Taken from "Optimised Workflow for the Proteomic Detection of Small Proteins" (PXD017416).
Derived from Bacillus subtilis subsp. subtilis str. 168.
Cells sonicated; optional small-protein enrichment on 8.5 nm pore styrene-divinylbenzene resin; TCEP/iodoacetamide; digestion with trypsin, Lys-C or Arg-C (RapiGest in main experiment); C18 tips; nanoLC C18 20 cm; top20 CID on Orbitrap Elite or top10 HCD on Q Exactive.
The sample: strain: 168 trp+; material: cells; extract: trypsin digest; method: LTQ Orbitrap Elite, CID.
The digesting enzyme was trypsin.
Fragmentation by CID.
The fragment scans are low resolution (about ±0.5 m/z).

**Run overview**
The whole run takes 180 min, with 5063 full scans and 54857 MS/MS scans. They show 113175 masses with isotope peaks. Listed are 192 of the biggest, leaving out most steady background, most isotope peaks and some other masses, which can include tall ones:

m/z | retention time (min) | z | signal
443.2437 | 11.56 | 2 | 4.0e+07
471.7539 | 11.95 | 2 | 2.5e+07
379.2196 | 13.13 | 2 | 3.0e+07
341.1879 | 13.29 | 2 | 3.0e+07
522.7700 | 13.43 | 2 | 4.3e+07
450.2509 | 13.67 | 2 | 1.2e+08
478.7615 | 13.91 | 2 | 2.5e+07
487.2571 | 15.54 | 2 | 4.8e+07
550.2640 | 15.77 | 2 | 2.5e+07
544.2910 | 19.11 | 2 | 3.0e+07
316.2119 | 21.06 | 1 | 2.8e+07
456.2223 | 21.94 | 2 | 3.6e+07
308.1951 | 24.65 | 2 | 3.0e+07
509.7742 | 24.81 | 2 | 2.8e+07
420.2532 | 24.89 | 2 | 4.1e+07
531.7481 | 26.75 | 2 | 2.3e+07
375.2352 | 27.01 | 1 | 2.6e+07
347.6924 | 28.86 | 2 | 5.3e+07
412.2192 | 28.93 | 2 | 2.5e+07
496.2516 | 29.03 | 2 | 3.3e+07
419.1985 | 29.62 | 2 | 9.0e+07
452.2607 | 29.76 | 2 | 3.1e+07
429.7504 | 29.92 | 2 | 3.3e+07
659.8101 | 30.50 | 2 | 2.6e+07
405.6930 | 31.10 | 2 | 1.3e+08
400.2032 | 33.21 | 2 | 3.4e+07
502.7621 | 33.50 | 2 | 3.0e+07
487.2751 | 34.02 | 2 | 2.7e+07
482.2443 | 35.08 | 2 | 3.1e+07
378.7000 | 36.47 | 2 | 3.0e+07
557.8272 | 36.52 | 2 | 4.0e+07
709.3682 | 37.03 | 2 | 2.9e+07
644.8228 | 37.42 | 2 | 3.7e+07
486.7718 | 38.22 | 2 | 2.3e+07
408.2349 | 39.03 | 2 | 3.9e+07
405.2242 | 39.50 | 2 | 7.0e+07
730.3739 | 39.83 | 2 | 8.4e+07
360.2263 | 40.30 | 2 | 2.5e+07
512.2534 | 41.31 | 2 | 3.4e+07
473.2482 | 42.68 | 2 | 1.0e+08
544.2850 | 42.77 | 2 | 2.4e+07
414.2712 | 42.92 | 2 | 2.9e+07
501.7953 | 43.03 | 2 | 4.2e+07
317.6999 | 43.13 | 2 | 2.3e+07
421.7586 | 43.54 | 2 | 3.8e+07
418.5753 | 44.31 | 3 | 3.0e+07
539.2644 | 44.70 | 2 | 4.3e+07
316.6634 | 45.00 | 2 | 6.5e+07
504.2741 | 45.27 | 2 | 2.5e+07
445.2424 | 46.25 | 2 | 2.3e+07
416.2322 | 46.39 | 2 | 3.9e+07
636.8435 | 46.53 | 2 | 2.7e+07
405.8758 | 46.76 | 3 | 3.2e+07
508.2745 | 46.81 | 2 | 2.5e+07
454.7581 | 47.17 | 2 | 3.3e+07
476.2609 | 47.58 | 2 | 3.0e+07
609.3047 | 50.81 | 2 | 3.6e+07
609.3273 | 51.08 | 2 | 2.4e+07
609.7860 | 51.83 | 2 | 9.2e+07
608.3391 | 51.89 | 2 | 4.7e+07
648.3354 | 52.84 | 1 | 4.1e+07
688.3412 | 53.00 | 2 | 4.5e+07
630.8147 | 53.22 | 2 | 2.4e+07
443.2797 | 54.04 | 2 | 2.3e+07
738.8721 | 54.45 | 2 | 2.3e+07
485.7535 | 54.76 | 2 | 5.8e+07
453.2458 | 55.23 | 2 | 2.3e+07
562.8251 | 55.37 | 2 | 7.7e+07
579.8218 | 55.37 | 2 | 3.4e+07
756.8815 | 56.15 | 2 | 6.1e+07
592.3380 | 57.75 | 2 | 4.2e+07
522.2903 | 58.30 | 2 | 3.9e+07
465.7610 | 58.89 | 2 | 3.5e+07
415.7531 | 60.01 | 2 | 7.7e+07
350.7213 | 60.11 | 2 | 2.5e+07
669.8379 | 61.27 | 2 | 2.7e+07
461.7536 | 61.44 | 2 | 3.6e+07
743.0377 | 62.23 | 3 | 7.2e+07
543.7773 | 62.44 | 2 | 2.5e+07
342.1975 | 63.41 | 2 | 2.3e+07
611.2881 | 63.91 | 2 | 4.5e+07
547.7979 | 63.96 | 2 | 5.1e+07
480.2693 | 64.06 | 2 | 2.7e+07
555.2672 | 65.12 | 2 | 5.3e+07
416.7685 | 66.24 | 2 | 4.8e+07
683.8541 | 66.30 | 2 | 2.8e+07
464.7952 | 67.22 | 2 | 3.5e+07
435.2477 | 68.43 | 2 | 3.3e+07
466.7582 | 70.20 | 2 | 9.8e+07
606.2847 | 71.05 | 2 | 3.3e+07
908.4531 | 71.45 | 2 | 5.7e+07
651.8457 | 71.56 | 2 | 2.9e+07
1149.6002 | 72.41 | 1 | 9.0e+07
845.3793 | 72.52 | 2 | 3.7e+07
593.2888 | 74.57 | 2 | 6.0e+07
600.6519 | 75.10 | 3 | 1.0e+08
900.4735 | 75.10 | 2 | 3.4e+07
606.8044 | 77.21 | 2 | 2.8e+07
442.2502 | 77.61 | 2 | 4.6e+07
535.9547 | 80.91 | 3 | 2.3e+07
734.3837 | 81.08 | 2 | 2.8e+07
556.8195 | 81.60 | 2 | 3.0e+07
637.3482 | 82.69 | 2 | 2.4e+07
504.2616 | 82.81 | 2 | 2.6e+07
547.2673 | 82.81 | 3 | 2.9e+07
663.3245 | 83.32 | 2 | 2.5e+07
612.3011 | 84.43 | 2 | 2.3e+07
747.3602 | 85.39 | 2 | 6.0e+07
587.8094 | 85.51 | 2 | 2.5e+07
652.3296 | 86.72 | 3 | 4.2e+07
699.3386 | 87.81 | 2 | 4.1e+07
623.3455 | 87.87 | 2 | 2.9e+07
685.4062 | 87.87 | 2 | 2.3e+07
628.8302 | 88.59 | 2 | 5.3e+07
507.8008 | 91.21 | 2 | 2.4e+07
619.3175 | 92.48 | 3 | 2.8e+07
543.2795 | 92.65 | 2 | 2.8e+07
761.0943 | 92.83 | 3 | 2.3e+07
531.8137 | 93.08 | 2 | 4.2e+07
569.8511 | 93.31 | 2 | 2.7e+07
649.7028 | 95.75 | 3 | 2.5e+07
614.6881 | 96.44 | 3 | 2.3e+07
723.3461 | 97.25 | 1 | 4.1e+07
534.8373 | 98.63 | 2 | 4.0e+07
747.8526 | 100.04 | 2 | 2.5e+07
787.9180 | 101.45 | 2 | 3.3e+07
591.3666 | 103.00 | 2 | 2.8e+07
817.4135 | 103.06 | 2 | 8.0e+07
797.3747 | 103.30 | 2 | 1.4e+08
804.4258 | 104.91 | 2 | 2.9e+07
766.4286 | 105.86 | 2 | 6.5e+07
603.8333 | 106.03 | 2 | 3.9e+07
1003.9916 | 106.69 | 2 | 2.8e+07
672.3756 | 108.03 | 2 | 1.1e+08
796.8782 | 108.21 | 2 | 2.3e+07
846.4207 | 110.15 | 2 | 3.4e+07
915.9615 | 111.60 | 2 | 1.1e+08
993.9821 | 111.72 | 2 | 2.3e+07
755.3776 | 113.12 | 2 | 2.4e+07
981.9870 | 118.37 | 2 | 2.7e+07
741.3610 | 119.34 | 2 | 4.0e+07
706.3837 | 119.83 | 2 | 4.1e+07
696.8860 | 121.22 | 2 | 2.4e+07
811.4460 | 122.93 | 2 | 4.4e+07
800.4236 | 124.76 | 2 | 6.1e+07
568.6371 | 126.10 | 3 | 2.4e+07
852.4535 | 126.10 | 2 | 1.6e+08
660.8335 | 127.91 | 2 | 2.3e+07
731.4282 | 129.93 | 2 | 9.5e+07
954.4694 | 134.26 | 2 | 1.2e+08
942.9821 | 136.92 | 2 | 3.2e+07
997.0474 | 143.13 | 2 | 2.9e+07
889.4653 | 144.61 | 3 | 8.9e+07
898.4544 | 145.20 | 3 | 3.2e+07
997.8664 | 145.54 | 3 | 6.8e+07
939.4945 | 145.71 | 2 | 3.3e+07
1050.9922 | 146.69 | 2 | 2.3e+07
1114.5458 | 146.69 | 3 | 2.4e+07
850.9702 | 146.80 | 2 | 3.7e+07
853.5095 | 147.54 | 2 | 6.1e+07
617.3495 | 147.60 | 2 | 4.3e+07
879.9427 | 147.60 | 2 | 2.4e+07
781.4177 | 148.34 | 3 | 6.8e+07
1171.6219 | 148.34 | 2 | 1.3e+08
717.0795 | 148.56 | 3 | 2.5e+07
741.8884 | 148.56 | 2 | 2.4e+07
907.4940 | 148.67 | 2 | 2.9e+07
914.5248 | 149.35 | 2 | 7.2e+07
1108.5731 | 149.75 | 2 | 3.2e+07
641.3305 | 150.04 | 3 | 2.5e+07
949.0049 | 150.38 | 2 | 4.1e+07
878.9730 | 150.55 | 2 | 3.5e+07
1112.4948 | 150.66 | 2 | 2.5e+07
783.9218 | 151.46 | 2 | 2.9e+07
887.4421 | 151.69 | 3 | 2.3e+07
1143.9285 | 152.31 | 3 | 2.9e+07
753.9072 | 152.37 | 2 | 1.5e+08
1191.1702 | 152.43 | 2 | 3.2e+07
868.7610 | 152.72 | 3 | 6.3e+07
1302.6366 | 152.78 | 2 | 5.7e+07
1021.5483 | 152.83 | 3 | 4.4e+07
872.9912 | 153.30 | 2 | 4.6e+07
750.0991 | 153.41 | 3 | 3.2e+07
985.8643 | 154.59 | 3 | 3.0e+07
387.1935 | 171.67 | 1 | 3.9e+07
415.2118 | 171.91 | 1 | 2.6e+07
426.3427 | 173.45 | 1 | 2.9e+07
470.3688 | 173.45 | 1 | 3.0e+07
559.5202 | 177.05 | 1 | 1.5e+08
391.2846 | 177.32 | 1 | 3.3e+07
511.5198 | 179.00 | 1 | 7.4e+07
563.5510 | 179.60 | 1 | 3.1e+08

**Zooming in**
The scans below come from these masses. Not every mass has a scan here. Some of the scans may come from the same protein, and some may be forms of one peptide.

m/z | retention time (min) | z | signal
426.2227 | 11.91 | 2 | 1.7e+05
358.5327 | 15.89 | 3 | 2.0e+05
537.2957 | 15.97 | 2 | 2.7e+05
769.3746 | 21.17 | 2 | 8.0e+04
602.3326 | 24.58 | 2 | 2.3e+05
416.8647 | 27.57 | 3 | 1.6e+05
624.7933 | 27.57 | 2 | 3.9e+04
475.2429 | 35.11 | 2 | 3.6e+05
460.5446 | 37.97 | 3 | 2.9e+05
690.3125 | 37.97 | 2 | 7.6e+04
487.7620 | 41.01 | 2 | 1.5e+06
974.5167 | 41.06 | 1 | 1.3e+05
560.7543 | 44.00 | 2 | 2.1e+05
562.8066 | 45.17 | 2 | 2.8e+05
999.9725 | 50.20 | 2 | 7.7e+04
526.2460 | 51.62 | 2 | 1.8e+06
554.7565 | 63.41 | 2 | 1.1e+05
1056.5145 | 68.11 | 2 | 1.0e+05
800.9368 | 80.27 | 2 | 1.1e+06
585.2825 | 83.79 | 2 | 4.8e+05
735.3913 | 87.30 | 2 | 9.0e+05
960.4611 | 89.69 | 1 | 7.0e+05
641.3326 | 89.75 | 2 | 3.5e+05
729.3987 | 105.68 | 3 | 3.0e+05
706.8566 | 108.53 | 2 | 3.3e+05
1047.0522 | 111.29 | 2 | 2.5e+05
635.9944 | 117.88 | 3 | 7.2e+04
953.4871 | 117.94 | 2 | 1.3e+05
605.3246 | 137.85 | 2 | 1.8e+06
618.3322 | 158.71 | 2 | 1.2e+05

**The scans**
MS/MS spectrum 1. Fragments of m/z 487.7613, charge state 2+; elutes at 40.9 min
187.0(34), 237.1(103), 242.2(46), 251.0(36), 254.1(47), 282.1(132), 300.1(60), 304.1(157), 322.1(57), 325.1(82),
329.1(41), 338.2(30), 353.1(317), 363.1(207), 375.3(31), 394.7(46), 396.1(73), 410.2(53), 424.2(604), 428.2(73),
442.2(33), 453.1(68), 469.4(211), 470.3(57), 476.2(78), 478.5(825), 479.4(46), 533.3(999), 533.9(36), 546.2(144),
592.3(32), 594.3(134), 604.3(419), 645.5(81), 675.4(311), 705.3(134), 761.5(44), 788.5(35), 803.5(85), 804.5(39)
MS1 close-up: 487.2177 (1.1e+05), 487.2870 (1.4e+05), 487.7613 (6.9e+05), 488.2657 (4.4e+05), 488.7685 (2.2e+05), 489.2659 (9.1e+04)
Sequence: EGIAAGLSEK (firm, 99%)
Identified fragments:
363.1 y3
476.2 y4
533.3 y5
604.3 y6
675.4 y7
338.2 y7(2+)
788.5 y8
394.7 y8(2+)
187.0 b2
300.1 b3
442.2 b5
282.1 b3-H2O
353.1 b4-H2O
424.2 b5-H2O
594.3 b7-H2O
478.5 precursor-H2O(2+)

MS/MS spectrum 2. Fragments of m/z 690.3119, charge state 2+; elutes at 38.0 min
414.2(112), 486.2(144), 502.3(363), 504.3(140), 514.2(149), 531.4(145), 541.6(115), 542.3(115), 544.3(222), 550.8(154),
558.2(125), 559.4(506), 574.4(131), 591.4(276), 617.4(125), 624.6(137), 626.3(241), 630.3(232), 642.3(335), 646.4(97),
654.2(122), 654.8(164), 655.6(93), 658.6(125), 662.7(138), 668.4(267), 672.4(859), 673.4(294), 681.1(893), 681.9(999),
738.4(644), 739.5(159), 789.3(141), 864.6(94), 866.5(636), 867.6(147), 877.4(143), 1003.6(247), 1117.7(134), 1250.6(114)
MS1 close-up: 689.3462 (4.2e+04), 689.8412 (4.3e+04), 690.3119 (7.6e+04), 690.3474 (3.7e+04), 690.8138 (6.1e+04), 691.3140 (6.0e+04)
Sequence: MMNHQFSSLER (firm, 99%)
Identified fragments:
504.3 y4
591.4 y5
738.4 y6
866.5 y7
1003.6 y8
502.3 y8(2+)
1117.7 y9
559.4 y9(2+)
514.2 b4
642.3 b5
789.3 b6
681.1 precursor-H2O(2+)
739.5 y6 M+1
867.6 y7 M+1

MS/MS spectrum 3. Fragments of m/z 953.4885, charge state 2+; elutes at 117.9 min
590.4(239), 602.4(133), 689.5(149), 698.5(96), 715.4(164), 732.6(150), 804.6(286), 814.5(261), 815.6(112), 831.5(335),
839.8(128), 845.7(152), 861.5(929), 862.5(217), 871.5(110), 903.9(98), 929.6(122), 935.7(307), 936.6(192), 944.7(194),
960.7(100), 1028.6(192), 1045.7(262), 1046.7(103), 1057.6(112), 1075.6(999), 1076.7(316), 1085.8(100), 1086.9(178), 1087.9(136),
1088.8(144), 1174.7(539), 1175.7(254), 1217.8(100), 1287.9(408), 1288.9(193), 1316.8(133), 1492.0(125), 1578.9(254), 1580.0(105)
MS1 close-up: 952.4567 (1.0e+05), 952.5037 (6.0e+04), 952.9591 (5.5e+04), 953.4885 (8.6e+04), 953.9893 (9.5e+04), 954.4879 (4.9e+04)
Sequence: NNVSGFLVDVGDVTAATAR (firm, 99%)
Identified fragments:
590.4 y6
689.5 y7
804.6 y8
861.5 y9
960.7 y10
1075.6 y11
1174.7 y12
1287.9 y13
1492.0 y15
1578.9 y16
839.8 y17(2+)
732.6 b7
831.5 b8
1045.7 b10
1316.8 b13
1057.6 y11-H2O
602.4 b6-NH3
715.4 b7-NH3
814.5 b8-NH3
929.6 b9-NH3
1028.6 b10-NH3
944.7 precursor-H2O(2+)
815.6 b8-NH3 M+1
862.5 y9 M+1
1046.7 b10 M+1
1076.7 y11 M+1
1175.7 y12 M+1
1288.9 y13 M+1
1580.0 y16 M+1

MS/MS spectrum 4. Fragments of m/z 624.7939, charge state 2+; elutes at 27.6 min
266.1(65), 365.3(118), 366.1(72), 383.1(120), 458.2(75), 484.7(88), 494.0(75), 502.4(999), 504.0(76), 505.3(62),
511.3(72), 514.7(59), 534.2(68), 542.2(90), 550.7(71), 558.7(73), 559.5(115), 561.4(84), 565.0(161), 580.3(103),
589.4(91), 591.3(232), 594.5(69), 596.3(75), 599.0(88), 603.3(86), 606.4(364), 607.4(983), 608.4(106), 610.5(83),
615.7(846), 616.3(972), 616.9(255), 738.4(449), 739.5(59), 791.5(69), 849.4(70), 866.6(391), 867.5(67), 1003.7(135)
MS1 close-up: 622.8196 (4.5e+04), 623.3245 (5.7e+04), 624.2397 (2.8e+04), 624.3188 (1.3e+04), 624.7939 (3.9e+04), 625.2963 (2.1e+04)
Against scan 2, this peptide measures about 131.04 Da lighter. Recurring here: scan 2's y5, y6, y7, y8, y8(2+) and y9(2+). Moved by the same mass: that scan's b4 to 383.1 (b3 here), b5 to 511.3 (b4 here).
Sequence: MNHQFSSLER (firm, 99%)
Identified fragments:
591.3 y5
738.4 y6
866.6 y7
1003.7 y8
502.4 y8(2+)
559.5 y9(2+)
383.1 b3
511.3 b4
849.4 y7-NH3
365.3 b3-H2O
615.7 precursor-H2O(2+)
739.5 y6 M+1
867.5 y7 M+1

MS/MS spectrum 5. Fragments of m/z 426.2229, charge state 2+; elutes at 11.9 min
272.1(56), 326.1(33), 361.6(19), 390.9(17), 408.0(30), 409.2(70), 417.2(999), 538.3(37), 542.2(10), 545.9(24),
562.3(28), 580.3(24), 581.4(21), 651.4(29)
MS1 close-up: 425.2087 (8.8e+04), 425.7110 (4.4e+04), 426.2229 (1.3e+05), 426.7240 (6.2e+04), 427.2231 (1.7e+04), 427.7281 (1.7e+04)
Sequence: EALEHPR (firm, 99%)
Identified fragments:
272.1 y2
409.2 y3
538.3 y4
651.4 y5
326.1 y5(2+)
580.3 b5
562.3 b5-H2O
417.2 precursor-H2O(2+)

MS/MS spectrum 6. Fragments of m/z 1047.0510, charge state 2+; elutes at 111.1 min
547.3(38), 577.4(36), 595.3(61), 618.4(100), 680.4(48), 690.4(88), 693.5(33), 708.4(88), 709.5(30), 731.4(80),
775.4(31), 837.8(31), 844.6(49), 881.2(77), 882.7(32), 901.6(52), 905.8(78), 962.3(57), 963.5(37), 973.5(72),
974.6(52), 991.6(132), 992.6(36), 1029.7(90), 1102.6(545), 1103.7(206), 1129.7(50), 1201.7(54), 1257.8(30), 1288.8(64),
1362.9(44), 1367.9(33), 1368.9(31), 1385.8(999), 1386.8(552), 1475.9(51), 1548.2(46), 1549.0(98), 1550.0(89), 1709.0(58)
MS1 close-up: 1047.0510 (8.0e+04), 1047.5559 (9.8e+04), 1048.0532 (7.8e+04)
Sequence: IGITC[+57.0215]YPSVGGSGIIATELGK (firm, 99%)
Identified fragments:
547.3 y5
618.4 y6
731.4 y7
844.6 y8
901.6 y9
1102.6 y12
1201.7 y13
1288.8 y14
1385.8 y15
693.5 y15(2+)
1549.0 y16
1709.0 y17
905.8 y18(2+)
962.3 y19(2+)
708.4 b6
991.6 b9
1362.9 b14
1475.9 b15
1367.9 y15-H2O
690.4 b6-H2O
973.5 b9-H2O
680.4 a6
709.5 b6 M+1
974.6 b9-H2O M+1
992.6 b9 M+1
1103.7 y12 M+1
1368.9 y15-H2O M+1
1386.8 y15 M+1
1550.0 y16 M+1

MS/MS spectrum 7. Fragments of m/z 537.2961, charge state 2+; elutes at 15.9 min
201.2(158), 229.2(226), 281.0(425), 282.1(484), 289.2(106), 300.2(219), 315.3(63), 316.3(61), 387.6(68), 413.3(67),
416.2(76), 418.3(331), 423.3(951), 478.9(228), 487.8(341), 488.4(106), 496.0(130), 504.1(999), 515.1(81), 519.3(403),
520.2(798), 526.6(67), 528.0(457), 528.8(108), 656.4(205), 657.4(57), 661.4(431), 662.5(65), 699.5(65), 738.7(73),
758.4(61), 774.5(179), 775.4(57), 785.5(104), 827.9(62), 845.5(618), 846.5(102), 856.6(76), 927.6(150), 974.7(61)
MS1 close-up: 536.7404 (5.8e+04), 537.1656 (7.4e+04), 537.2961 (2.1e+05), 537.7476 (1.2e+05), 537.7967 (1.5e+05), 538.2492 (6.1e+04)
Sequence: VEALKDEAAK (firm, 99%)
Identified fragments:
289.2 y3
418.3 y4
661.4 y6
774.5 y7
845.5 y8
423.3 y8(2+)
974.7 y9
487.8 y9(2+)
229.2 b2
300.2 b3
413.3 b4
656.4 b6
785.5 b7
856.6 b8
927.6 b9
478.9 y9-H2O(2+)
282.1 b3-H2O
201.2 a2 or y2-NH3
528.0 precursor-H2O(2+)
657.4 b6 M+1
662.5 y6 M+1
775.4 y7 M+1
846.5 y8 M+1

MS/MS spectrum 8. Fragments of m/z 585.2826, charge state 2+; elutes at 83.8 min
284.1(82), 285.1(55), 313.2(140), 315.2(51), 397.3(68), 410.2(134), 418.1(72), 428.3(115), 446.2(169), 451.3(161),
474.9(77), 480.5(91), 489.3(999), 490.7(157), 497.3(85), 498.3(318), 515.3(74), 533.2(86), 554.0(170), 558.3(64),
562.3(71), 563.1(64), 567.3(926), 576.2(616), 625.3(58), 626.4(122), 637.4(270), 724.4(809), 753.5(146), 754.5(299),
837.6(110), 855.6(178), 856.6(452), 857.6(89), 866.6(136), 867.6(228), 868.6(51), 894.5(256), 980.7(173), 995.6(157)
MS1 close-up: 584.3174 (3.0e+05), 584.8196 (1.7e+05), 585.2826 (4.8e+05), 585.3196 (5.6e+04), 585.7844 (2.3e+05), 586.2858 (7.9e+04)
Sequence: SSTGLSWFER (firm, 99%)
Identified fragments:
451.3 y3
637.4 y4
724.4 y5
837.6 y6
894.5 y7
995.6 y8
498.3 y8(2+)
446.2 b5
866.6 b8
489.3 y8-H2O(2+)
315.2 b4-H2O
428.3 b5-H2O
515.3 b6-H2O
576.2 precursor-H2O(2+)

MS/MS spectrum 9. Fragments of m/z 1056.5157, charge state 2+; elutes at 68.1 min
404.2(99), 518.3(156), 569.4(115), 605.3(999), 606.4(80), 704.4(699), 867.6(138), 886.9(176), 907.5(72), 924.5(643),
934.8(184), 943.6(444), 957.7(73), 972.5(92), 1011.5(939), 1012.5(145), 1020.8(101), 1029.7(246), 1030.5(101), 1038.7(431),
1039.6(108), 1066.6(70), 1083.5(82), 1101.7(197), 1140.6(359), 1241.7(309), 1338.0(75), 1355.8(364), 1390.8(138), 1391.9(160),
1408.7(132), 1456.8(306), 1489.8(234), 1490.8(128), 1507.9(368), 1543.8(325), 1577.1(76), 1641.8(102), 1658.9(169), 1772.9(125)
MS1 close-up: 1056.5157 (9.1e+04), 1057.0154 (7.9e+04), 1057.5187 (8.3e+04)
Sequence: LILNDSTNTESGYVSNQTR (firm, 99%)
Identified fragments:
404.2 y3
518.3 y4
605.3 y5
704.4 y6
867.6 y7
924.5 y8
1011.5 y9
1140.6 y10
1241.7 y11
1355.8 y12
1456.8 y13
1543.8 y14
1658.9 y15
1772.9 y16
886.9 y16(2+)
943.6 y17(2+)
569.4 b5
972.5 b9
1101.7 b10
1408.7 b13
1507.9 b14
907.5 y8-NH3
1641.8 y15-NH3
934.8 y17-H2O(2+)
1083.5 b10-H2O
1390.8 b13-H2O
1391.9 b13-NH3
1489.8 b14-H2O
1577.1 b15-H2O
606.4 y5 M+1
1012.5 y9 M+1

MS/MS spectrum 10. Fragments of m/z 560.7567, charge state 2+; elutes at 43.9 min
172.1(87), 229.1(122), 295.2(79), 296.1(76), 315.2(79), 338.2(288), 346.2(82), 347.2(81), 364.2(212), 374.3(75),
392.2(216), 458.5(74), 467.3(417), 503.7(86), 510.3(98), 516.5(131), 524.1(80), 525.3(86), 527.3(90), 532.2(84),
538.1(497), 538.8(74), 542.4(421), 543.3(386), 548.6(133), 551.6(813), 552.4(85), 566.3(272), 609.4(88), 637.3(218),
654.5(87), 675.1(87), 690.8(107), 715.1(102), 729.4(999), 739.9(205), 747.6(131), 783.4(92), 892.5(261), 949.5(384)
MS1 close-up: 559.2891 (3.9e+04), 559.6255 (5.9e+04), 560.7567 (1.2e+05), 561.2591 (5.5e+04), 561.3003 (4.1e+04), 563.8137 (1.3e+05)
Sequence: [+57.0215]-GGGYYVEYR (tentative, 60%)
Identified fragments:
338.2 y2
467.3 y3
566.3 y4
729.4 y5
892.5 y6
949.5 y7
172.1 b2
229.1 b3
392.2 b4
654.5 b6
783.4 b7
374.3 b4-H2O
364.2 a4
551.6 precursor-H2O(2+)

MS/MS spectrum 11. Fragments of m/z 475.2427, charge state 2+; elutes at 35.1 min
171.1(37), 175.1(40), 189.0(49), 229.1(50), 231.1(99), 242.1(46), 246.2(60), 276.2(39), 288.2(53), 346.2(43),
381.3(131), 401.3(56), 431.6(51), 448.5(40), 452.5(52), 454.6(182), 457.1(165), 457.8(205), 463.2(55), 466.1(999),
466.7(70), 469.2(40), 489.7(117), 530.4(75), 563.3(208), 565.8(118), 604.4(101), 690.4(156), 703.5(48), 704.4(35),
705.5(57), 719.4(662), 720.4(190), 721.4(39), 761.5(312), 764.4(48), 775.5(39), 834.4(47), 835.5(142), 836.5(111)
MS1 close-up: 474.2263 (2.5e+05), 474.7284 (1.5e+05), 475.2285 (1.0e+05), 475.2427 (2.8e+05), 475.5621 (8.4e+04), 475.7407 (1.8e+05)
Sequence: STAC[+57.0215]ELIR (firm, 99%)
Identified fragments:
175.1 y1
288.2 y2
401.3 y3
530.4 y4
690.4 y5
761.5 y6
381.3 y6(2+)
189.0 b2
775.5 b7
171.1 b2-H2O
242.1 b3-H2O
466.1 precursor-H2O(2+)

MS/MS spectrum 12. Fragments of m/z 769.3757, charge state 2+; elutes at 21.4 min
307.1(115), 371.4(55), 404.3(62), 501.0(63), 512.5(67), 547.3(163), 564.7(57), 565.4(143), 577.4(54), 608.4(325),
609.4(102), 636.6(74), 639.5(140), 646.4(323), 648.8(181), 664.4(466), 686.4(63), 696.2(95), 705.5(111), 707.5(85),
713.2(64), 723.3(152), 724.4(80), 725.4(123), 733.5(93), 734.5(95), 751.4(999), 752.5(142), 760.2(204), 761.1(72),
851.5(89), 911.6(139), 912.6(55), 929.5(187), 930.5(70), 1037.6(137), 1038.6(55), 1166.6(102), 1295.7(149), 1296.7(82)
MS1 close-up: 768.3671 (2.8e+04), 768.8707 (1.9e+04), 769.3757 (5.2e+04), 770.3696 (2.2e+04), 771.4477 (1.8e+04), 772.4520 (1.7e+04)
Sequence: LKEEGEKDFGPC[+57.0215]K with an M+1 precursor (firm, 99%)
Identified fragments:
307.1 y2
404.3 y3
608.4 y5
723.3 y6
851.5 y7
1037.6 y9
1166.6 y10
1295.7 y11
371.4 b3
686.4 b6
929.5 b8
696.2 b12(2+)
705.5 y6-H2O
639.5 y11-H2O(2+)
911.6 b8-H2O
760.2 precursor-H2O(2+)
609.4 y5 M+1
724.4 y6 M+1
930.5 b8 M+1
1038.6 y9 M+1
1296.7 y11 M+1

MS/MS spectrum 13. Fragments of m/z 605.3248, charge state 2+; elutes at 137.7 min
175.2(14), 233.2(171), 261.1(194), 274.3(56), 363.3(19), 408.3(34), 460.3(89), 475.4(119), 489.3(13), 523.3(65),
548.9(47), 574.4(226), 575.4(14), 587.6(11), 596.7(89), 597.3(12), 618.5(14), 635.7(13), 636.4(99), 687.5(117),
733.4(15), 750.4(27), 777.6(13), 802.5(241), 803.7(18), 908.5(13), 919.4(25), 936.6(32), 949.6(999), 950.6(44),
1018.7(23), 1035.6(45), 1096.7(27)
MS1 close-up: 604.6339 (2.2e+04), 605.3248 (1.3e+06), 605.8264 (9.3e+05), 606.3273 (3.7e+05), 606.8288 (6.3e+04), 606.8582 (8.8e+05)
Sequence: LFFDINWVR (firm, 99%)
Identified fragments:
175.2 y1
274.3 y2
460.3 y3
574.4 y4
687.5 y5
802.5 y6
949.6 y7
475.4 y7(2+)
1096.7 y8
548.9 y8(2+)
261.1 b2
408.3 b3
523.3 b4
636.4 b5
750.4 b6
936.6 b7
1035.6 b8
733.4 b6-NH3
919.4 b7-NH3
1018.7 b8-NH3
233.2 a2
596.7 precursor-H2O(2+)
575.4 y4 M+1
950.6 y7 M+1

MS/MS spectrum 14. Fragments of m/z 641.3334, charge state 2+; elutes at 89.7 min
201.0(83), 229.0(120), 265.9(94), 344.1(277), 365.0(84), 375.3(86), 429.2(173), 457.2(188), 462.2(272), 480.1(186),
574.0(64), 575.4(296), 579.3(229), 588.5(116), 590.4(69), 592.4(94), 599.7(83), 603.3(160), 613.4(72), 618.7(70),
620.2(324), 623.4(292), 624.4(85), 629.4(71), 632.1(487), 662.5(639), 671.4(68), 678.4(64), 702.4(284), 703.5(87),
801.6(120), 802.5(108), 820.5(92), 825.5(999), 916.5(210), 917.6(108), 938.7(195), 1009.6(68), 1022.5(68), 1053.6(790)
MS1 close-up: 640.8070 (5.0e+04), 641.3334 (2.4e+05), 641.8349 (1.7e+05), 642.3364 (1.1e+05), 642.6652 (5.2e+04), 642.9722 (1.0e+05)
Sequence: VEDLYSISDLK (firm, 99%)
Identified fragments:
375.3 y3
462.2 y4
575.4 y5
662.5 y6
825.5 y7
938.7 y8
1053.6 y9
229.0 b2
344.1 b3
457.2 b4
620.2 b5
820.5 b7
1022.5 b9
201.0 a2
429.2 a4
632.1 precursor-H2O(2+)

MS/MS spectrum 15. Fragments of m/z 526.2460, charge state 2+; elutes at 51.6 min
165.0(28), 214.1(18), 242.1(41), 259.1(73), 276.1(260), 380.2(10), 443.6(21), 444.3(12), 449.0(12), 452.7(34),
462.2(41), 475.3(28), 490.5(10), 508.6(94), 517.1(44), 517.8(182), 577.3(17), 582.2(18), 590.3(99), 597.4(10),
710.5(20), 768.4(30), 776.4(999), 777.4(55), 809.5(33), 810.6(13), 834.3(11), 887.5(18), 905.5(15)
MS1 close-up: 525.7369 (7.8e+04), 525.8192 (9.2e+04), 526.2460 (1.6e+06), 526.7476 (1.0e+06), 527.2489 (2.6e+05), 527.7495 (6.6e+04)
Sequence: FQWDEQAK (firm, 99%)
Identified fragments:
475.3 y4
590.3 y5
776.4 y6
452.7 y7(2+)
276.1 b2
462.2 b3
577.3 b4
834.3 b6
905.5 b7
443.6 y7-H2O(2+)
259.1 b2-NH3
444.3 b3-H2O
777.4 y6 M+1

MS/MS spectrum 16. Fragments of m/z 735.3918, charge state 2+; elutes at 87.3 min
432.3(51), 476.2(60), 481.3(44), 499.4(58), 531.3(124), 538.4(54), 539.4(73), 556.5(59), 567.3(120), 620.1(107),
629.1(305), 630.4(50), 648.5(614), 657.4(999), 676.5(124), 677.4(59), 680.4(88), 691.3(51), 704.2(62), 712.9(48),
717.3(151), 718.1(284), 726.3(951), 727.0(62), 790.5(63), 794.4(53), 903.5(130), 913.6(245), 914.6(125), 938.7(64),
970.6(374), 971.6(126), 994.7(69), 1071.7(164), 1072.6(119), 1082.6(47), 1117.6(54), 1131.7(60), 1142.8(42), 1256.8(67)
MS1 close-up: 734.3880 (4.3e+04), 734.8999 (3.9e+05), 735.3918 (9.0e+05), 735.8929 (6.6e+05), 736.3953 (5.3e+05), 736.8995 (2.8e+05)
Sequence: IVNATGPWVDQLR with an M+1 precursor (fair, 75%)
Identified fragments:
531.3 y4
630.4 y5
913.6 y7
970.6 y8
1071.7 y9
1142.8 y10
1256.8 y11
629.1 y11(2+)
499.4 b5
556.5 b6
938.7 b9
620.1 y11-H2O(2+)
481.3 b5-H2O
538.4 b6-H2O
539.4 b6-NH3
726.3 precursor-H2O(2+)
914.6 y7 M+1
971.6 y8 M+1
1072.6 y9 M+1

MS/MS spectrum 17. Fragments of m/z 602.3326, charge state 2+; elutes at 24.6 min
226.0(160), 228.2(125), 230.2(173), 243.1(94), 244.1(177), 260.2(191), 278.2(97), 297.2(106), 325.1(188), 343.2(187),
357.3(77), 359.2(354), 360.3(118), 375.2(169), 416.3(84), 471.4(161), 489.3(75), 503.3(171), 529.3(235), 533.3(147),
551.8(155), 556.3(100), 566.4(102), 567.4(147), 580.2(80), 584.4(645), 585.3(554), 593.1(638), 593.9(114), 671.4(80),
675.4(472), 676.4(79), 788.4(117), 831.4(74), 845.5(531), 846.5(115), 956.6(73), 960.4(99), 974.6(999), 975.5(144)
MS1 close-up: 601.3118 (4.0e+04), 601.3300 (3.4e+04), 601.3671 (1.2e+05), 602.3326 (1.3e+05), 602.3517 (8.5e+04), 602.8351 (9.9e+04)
Against scan 1, this peptide measures about 229.14 Da heavier. The peaks in common include that scan's y5, y7 and y8. Shifted by that mass: scan 1's b2 to 416.3 (b4 here), b3 to 529.3 (b5 here), b5 to 671.4 (b7 here).
Sequence: TKEGIAAGLSEK (firm, 99%)
Identified fragments:
533.3 y5
675.4 y7
788.4 y8
845.5 y9
974.6 y10
551.8 y11(2+)
230.2 b2
359.2 b3
416.3 b4
529.3 b5
671.4 b7
956.6 y10-H2O
593.1 precursor-H2O(2+)
360.3 b3 M+1
676.4 y7 M+1
846.5 y9 M+1
975.5 y10 M+1

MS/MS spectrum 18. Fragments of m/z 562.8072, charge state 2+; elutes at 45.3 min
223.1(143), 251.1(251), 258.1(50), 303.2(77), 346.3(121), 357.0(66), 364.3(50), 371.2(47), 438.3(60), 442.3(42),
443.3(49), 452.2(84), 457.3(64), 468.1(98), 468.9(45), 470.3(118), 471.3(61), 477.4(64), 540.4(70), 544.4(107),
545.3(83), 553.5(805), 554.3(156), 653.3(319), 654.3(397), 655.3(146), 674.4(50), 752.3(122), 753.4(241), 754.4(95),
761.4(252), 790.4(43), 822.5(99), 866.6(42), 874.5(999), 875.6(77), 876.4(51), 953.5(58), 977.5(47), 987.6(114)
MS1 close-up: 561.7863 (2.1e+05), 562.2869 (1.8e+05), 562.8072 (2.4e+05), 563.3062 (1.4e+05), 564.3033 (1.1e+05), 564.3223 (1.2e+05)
Sequence: HIISELEQR (firm, 99%)
Identified fragments:
303.2 y2
545.3 y4
674.4 y5
761.4 y6
874.5 y7
987.6 y8
251.1 b2
364.3 b3
822.5 b7
346.3 b3-H2O
223.1 a2
553.5 precursor-H2O(2+)
875.6 y7 M+1

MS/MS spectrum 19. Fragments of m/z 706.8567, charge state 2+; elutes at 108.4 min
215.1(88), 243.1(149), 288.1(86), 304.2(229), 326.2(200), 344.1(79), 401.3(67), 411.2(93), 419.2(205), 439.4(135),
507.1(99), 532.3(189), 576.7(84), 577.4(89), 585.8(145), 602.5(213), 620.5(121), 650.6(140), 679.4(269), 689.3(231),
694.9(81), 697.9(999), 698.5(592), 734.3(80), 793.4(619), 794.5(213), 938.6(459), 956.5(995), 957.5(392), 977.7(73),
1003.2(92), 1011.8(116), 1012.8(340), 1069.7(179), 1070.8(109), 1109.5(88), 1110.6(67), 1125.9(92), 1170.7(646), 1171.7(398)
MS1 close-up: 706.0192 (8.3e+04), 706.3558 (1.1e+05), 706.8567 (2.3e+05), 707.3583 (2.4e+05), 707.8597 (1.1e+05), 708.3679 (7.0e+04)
Sequence: IETIYNFIDER (firm, 99%)
Identified fragments:
304.2 y2
419.2 y3
532.3 y4
679.4 y5
793.4 y6
956.5 y7
1069.7 y8
1170.7 y9
585.8 y9(2+)
650.6 y10(2+)
243.1 b2
344.1 b3
620.5 b5
734.3 b6
1109.5 b9
401.3 y3-H2O
326.2 b3-H2O
439.4 b4-H2O
602.5 b5-H2O
977.7 b8-NH3
215.1 a2
697.9 precursor-H2O(2+)
794.5 y6 M+1
957.5 y7 M+1
1070.8 y8 M+1
1110.6 b9 M+1
1171.7 y9 M+1

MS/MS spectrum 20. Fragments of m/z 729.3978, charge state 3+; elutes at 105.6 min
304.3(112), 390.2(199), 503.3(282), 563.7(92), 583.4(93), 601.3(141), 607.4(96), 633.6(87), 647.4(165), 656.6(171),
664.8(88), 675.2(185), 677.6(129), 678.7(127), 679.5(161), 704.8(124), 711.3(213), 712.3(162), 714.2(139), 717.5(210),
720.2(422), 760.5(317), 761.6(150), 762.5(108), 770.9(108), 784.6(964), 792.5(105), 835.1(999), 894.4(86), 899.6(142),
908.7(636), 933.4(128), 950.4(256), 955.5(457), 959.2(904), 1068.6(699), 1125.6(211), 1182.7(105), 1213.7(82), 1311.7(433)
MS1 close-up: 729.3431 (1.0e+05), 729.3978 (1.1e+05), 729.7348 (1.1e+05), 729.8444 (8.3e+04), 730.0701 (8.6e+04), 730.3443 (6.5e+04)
Sequence: VGITFTPLRPSGTVIIDDER (firm, 99%)
Identified fragments:
304.3 y2
647.4 y5
760.5 y6
679.5 y12(2+)
784.6 y14(2+)
835.1 y15(2+)
908.7 y16(2+)
959.2 y17(2+)
677.6 y18(3+)
664.8 b13(2+)
714.2 b14(2+)
770.9 b15(2+)
899.6 y16-H2O(2+)
601.3 y11(2+) or b6-H2O
761.6 y6 M+1

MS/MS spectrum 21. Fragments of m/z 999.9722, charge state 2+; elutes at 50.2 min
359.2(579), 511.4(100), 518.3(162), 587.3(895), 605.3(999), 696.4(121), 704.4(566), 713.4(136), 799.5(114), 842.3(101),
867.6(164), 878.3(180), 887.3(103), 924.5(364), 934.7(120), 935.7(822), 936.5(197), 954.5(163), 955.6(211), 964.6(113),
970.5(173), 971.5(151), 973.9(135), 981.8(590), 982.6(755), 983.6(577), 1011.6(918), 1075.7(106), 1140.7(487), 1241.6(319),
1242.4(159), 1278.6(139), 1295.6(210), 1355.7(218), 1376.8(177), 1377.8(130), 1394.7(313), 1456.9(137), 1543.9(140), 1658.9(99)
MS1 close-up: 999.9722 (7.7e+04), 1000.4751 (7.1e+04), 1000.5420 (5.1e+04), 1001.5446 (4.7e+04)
Compared with scan 9, the neutral mass is about 113.09 Da lighter. The peaks in common include that scan's y7, y8, y9, y10, y11, y12, y14 and y15. Moved by the same mass: that scan's b13 to 1295.6 (b12 here), b14 to 1394.7 (b13 here).
Sequence: ILNDSTNTESGYVSNQTR (firm, 99%)
Identified fragments:
518.3 y4
605.3 y5
704.4 y6
867.6 y7
924.5 y8
1011.6 y9
1140.7 y10
1241.6 y11
1355.7 y12
1543.9 y14
1658.9 y15
1075.7 b10
1295.6 b12
1394.7 b13
587.3 y5-H2O
842.3 b8-NH3
970.5 b9-H2O
1278.6 b12-NH3
1376.8 b13-H2O
1242.4 y11 M+1
1377.8 b13-H2O M+1

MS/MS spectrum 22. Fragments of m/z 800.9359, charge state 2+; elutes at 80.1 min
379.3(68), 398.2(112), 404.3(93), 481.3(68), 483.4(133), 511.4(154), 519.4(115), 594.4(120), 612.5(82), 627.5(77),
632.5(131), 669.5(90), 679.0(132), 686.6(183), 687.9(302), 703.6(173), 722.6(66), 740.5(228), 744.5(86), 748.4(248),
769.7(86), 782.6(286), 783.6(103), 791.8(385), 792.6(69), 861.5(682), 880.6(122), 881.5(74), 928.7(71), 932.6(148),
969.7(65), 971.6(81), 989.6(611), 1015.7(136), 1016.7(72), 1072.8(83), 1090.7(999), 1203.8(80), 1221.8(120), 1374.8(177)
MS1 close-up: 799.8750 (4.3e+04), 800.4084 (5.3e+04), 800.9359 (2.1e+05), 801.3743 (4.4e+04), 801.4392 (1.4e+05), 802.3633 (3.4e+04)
Sequence: IIGGGITGAGTALDAASR (firm, 99%)
Identified fragments:
404.3 y4
519.4 y5
632.5 y6
703.6 y7
861.5 y9
932.6 y10
989.6 y11
1090.7 y12
1203.8 y13
1374.8 y16
687.9 y16(2+)
744.5 y17(2+)
398.2 b5
511.4 b6
612.5 b7
669.5 b8
740.5 b9
969.7 b12
971.6 y11-H2O
679.0 y16-H2O(2+)
594.4 b7-H2O
722.6 b9-H2O
880.6 b11-H2O
483.4 a6
791.8 precursor-H2O(2+)
881.5 b11-H2O M+1

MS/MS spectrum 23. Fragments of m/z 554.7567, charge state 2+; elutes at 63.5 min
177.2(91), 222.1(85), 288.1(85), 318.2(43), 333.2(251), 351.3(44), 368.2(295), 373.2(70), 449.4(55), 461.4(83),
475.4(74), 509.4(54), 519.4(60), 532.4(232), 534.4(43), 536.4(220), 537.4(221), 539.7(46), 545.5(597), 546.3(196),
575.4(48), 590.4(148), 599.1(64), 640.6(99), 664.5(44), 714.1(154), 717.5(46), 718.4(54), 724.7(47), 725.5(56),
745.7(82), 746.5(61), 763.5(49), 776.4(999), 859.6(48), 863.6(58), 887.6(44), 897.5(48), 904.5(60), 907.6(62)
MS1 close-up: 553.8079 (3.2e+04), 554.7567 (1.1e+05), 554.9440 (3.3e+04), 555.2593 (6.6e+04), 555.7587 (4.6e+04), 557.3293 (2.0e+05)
Compared with scan 15, this peptide measures about 57.02 Da heavier. Recurring here: scan 15's y4, y5 and y6. Moved by the same mass: scan 15's b2 to 333.2, b3 to 519.4.
Sequence: [+57.0215]-FQWDEQAK (good, 85%)
Identified fragments:
475.4 y4
590.4 y5
776.4 y6
904.5 y7
333.2 b2
519.4 b3
763.5 b5
177.2 a1
545.5 precursor-H2O(2+)

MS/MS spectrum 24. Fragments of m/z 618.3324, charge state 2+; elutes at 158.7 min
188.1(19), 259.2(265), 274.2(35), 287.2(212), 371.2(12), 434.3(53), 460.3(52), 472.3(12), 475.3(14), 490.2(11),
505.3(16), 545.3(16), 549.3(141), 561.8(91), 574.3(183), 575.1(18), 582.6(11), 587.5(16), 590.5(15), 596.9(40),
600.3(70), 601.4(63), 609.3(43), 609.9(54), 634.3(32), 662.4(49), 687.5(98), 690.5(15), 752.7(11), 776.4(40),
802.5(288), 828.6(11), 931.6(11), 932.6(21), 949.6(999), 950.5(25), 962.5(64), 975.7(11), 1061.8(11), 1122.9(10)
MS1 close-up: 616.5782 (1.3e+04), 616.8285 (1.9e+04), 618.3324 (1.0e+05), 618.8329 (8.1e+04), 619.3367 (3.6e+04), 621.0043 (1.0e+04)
Sequence: no reliable match

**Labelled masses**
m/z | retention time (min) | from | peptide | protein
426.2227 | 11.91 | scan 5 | EALEHPR | glpD
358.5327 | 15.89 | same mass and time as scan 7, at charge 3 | VEALKDEAAK | glpD
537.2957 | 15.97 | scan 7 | VEALKDEAAK | glpD
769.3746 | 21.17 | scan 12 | LKEEGEKDFGPC[+57.0215]K with an M+1 precursor | glpD
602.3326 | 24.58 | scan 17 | TKEGIAAGLSEK | glpD
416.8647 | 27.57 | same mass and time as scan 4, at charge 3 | MNHQFSSLER | glpD
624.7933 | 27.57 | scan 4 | MNHQFSSLER | glpD
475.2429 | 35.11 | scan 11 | STAC[+57.0215]ELIR | bshA
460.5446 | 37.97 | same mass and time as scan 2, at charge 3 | MMNHQFSSLER | glpD
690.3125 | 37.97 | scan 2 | MMNHQFSSLER | glpD
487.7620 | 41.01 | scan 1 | EGIAAGLSEK | glpD
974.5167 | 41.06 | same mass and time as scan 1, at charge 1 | EGIAAGLSEK | glpD
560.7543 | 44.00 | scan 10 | [+57.0215]-GGGYYVEYR (uncertain) | glpD, if the peptide is right
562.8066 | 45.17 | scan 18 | HIISELEQR | gutA
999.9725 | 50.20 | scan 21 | ILNDSTNTESGYVSNQTR | nfeD1
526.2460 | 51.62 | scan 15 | FQWDEQAK | glpD
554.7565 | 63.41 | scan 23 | [+57.0215]-FQWDEQAK | glpD
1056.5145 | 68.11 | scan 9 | LILNDSTNTESGYVSNQTR | nfeD1
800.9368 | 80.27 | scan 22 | IIGGGITGAGTALDAASR | glpD
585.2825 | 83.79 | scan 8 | SSTGLSWFER | gutA
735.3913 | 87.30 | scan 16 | IVNATGPWVDQLR with an M+1 precursor (uncertain) | glpD, if the peptide is right
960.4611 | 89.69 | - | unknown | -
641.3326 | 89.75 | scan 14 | VEDLYSISDLK | bshA
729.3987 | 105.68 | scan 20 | VGITFTPLRPSGTVIIDDER | nfeD1
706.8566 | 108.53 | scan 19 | IETIYNFIDER | bshA
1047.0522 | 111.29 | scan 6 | IGITC[+57.0215]YPSVGGSGIIATELGK | bshA
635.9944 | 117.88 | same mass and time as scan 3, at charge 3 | NNVSGFLVDVGDVTAATAR | bshA
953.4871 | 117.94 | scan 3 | NNVSGFLVDVGDVTAATAR | bshA
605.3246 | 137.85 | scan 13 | LFFDINWVR | glpD
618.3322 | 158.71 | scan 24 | unknown | -

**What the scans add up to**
- Scans 1, 2, 4, 5, 7, 12, 13, 15, 17, 22 and 23: 10 peptides of Aerobic glycerol-3-phosphate dehydrogenase (glpD, P18158). These scans cover residues 1-11, 27-44, 302-308, 395-407, 432-443, 463-472, 506-514 and 528-535 of its 555 residues. Scans 10 and 16 may belong here too.
- Scans 3, 6, 11, 14 and 19: 5 peptides of N-acetyl-alpha-D-glucosaminyl L-malate synthase (bshA, P42982). These scans cover residues 6-26, 169-179, 242-249, 266-276 and 313-331 of its 377 residues.
- Scans 8 and 18: 2 peptides of Probable glucitol transport protein GutA (gutA, O34368). These scans cover residues 18-27 and 452-460 of its 463 residues.
- Scans 9, 20 and 21: 3 peptides of Membrane protein NfeD1b (nfeD1, P54465). These scans cover residues 362-380 and 387-406 of its 437 residues.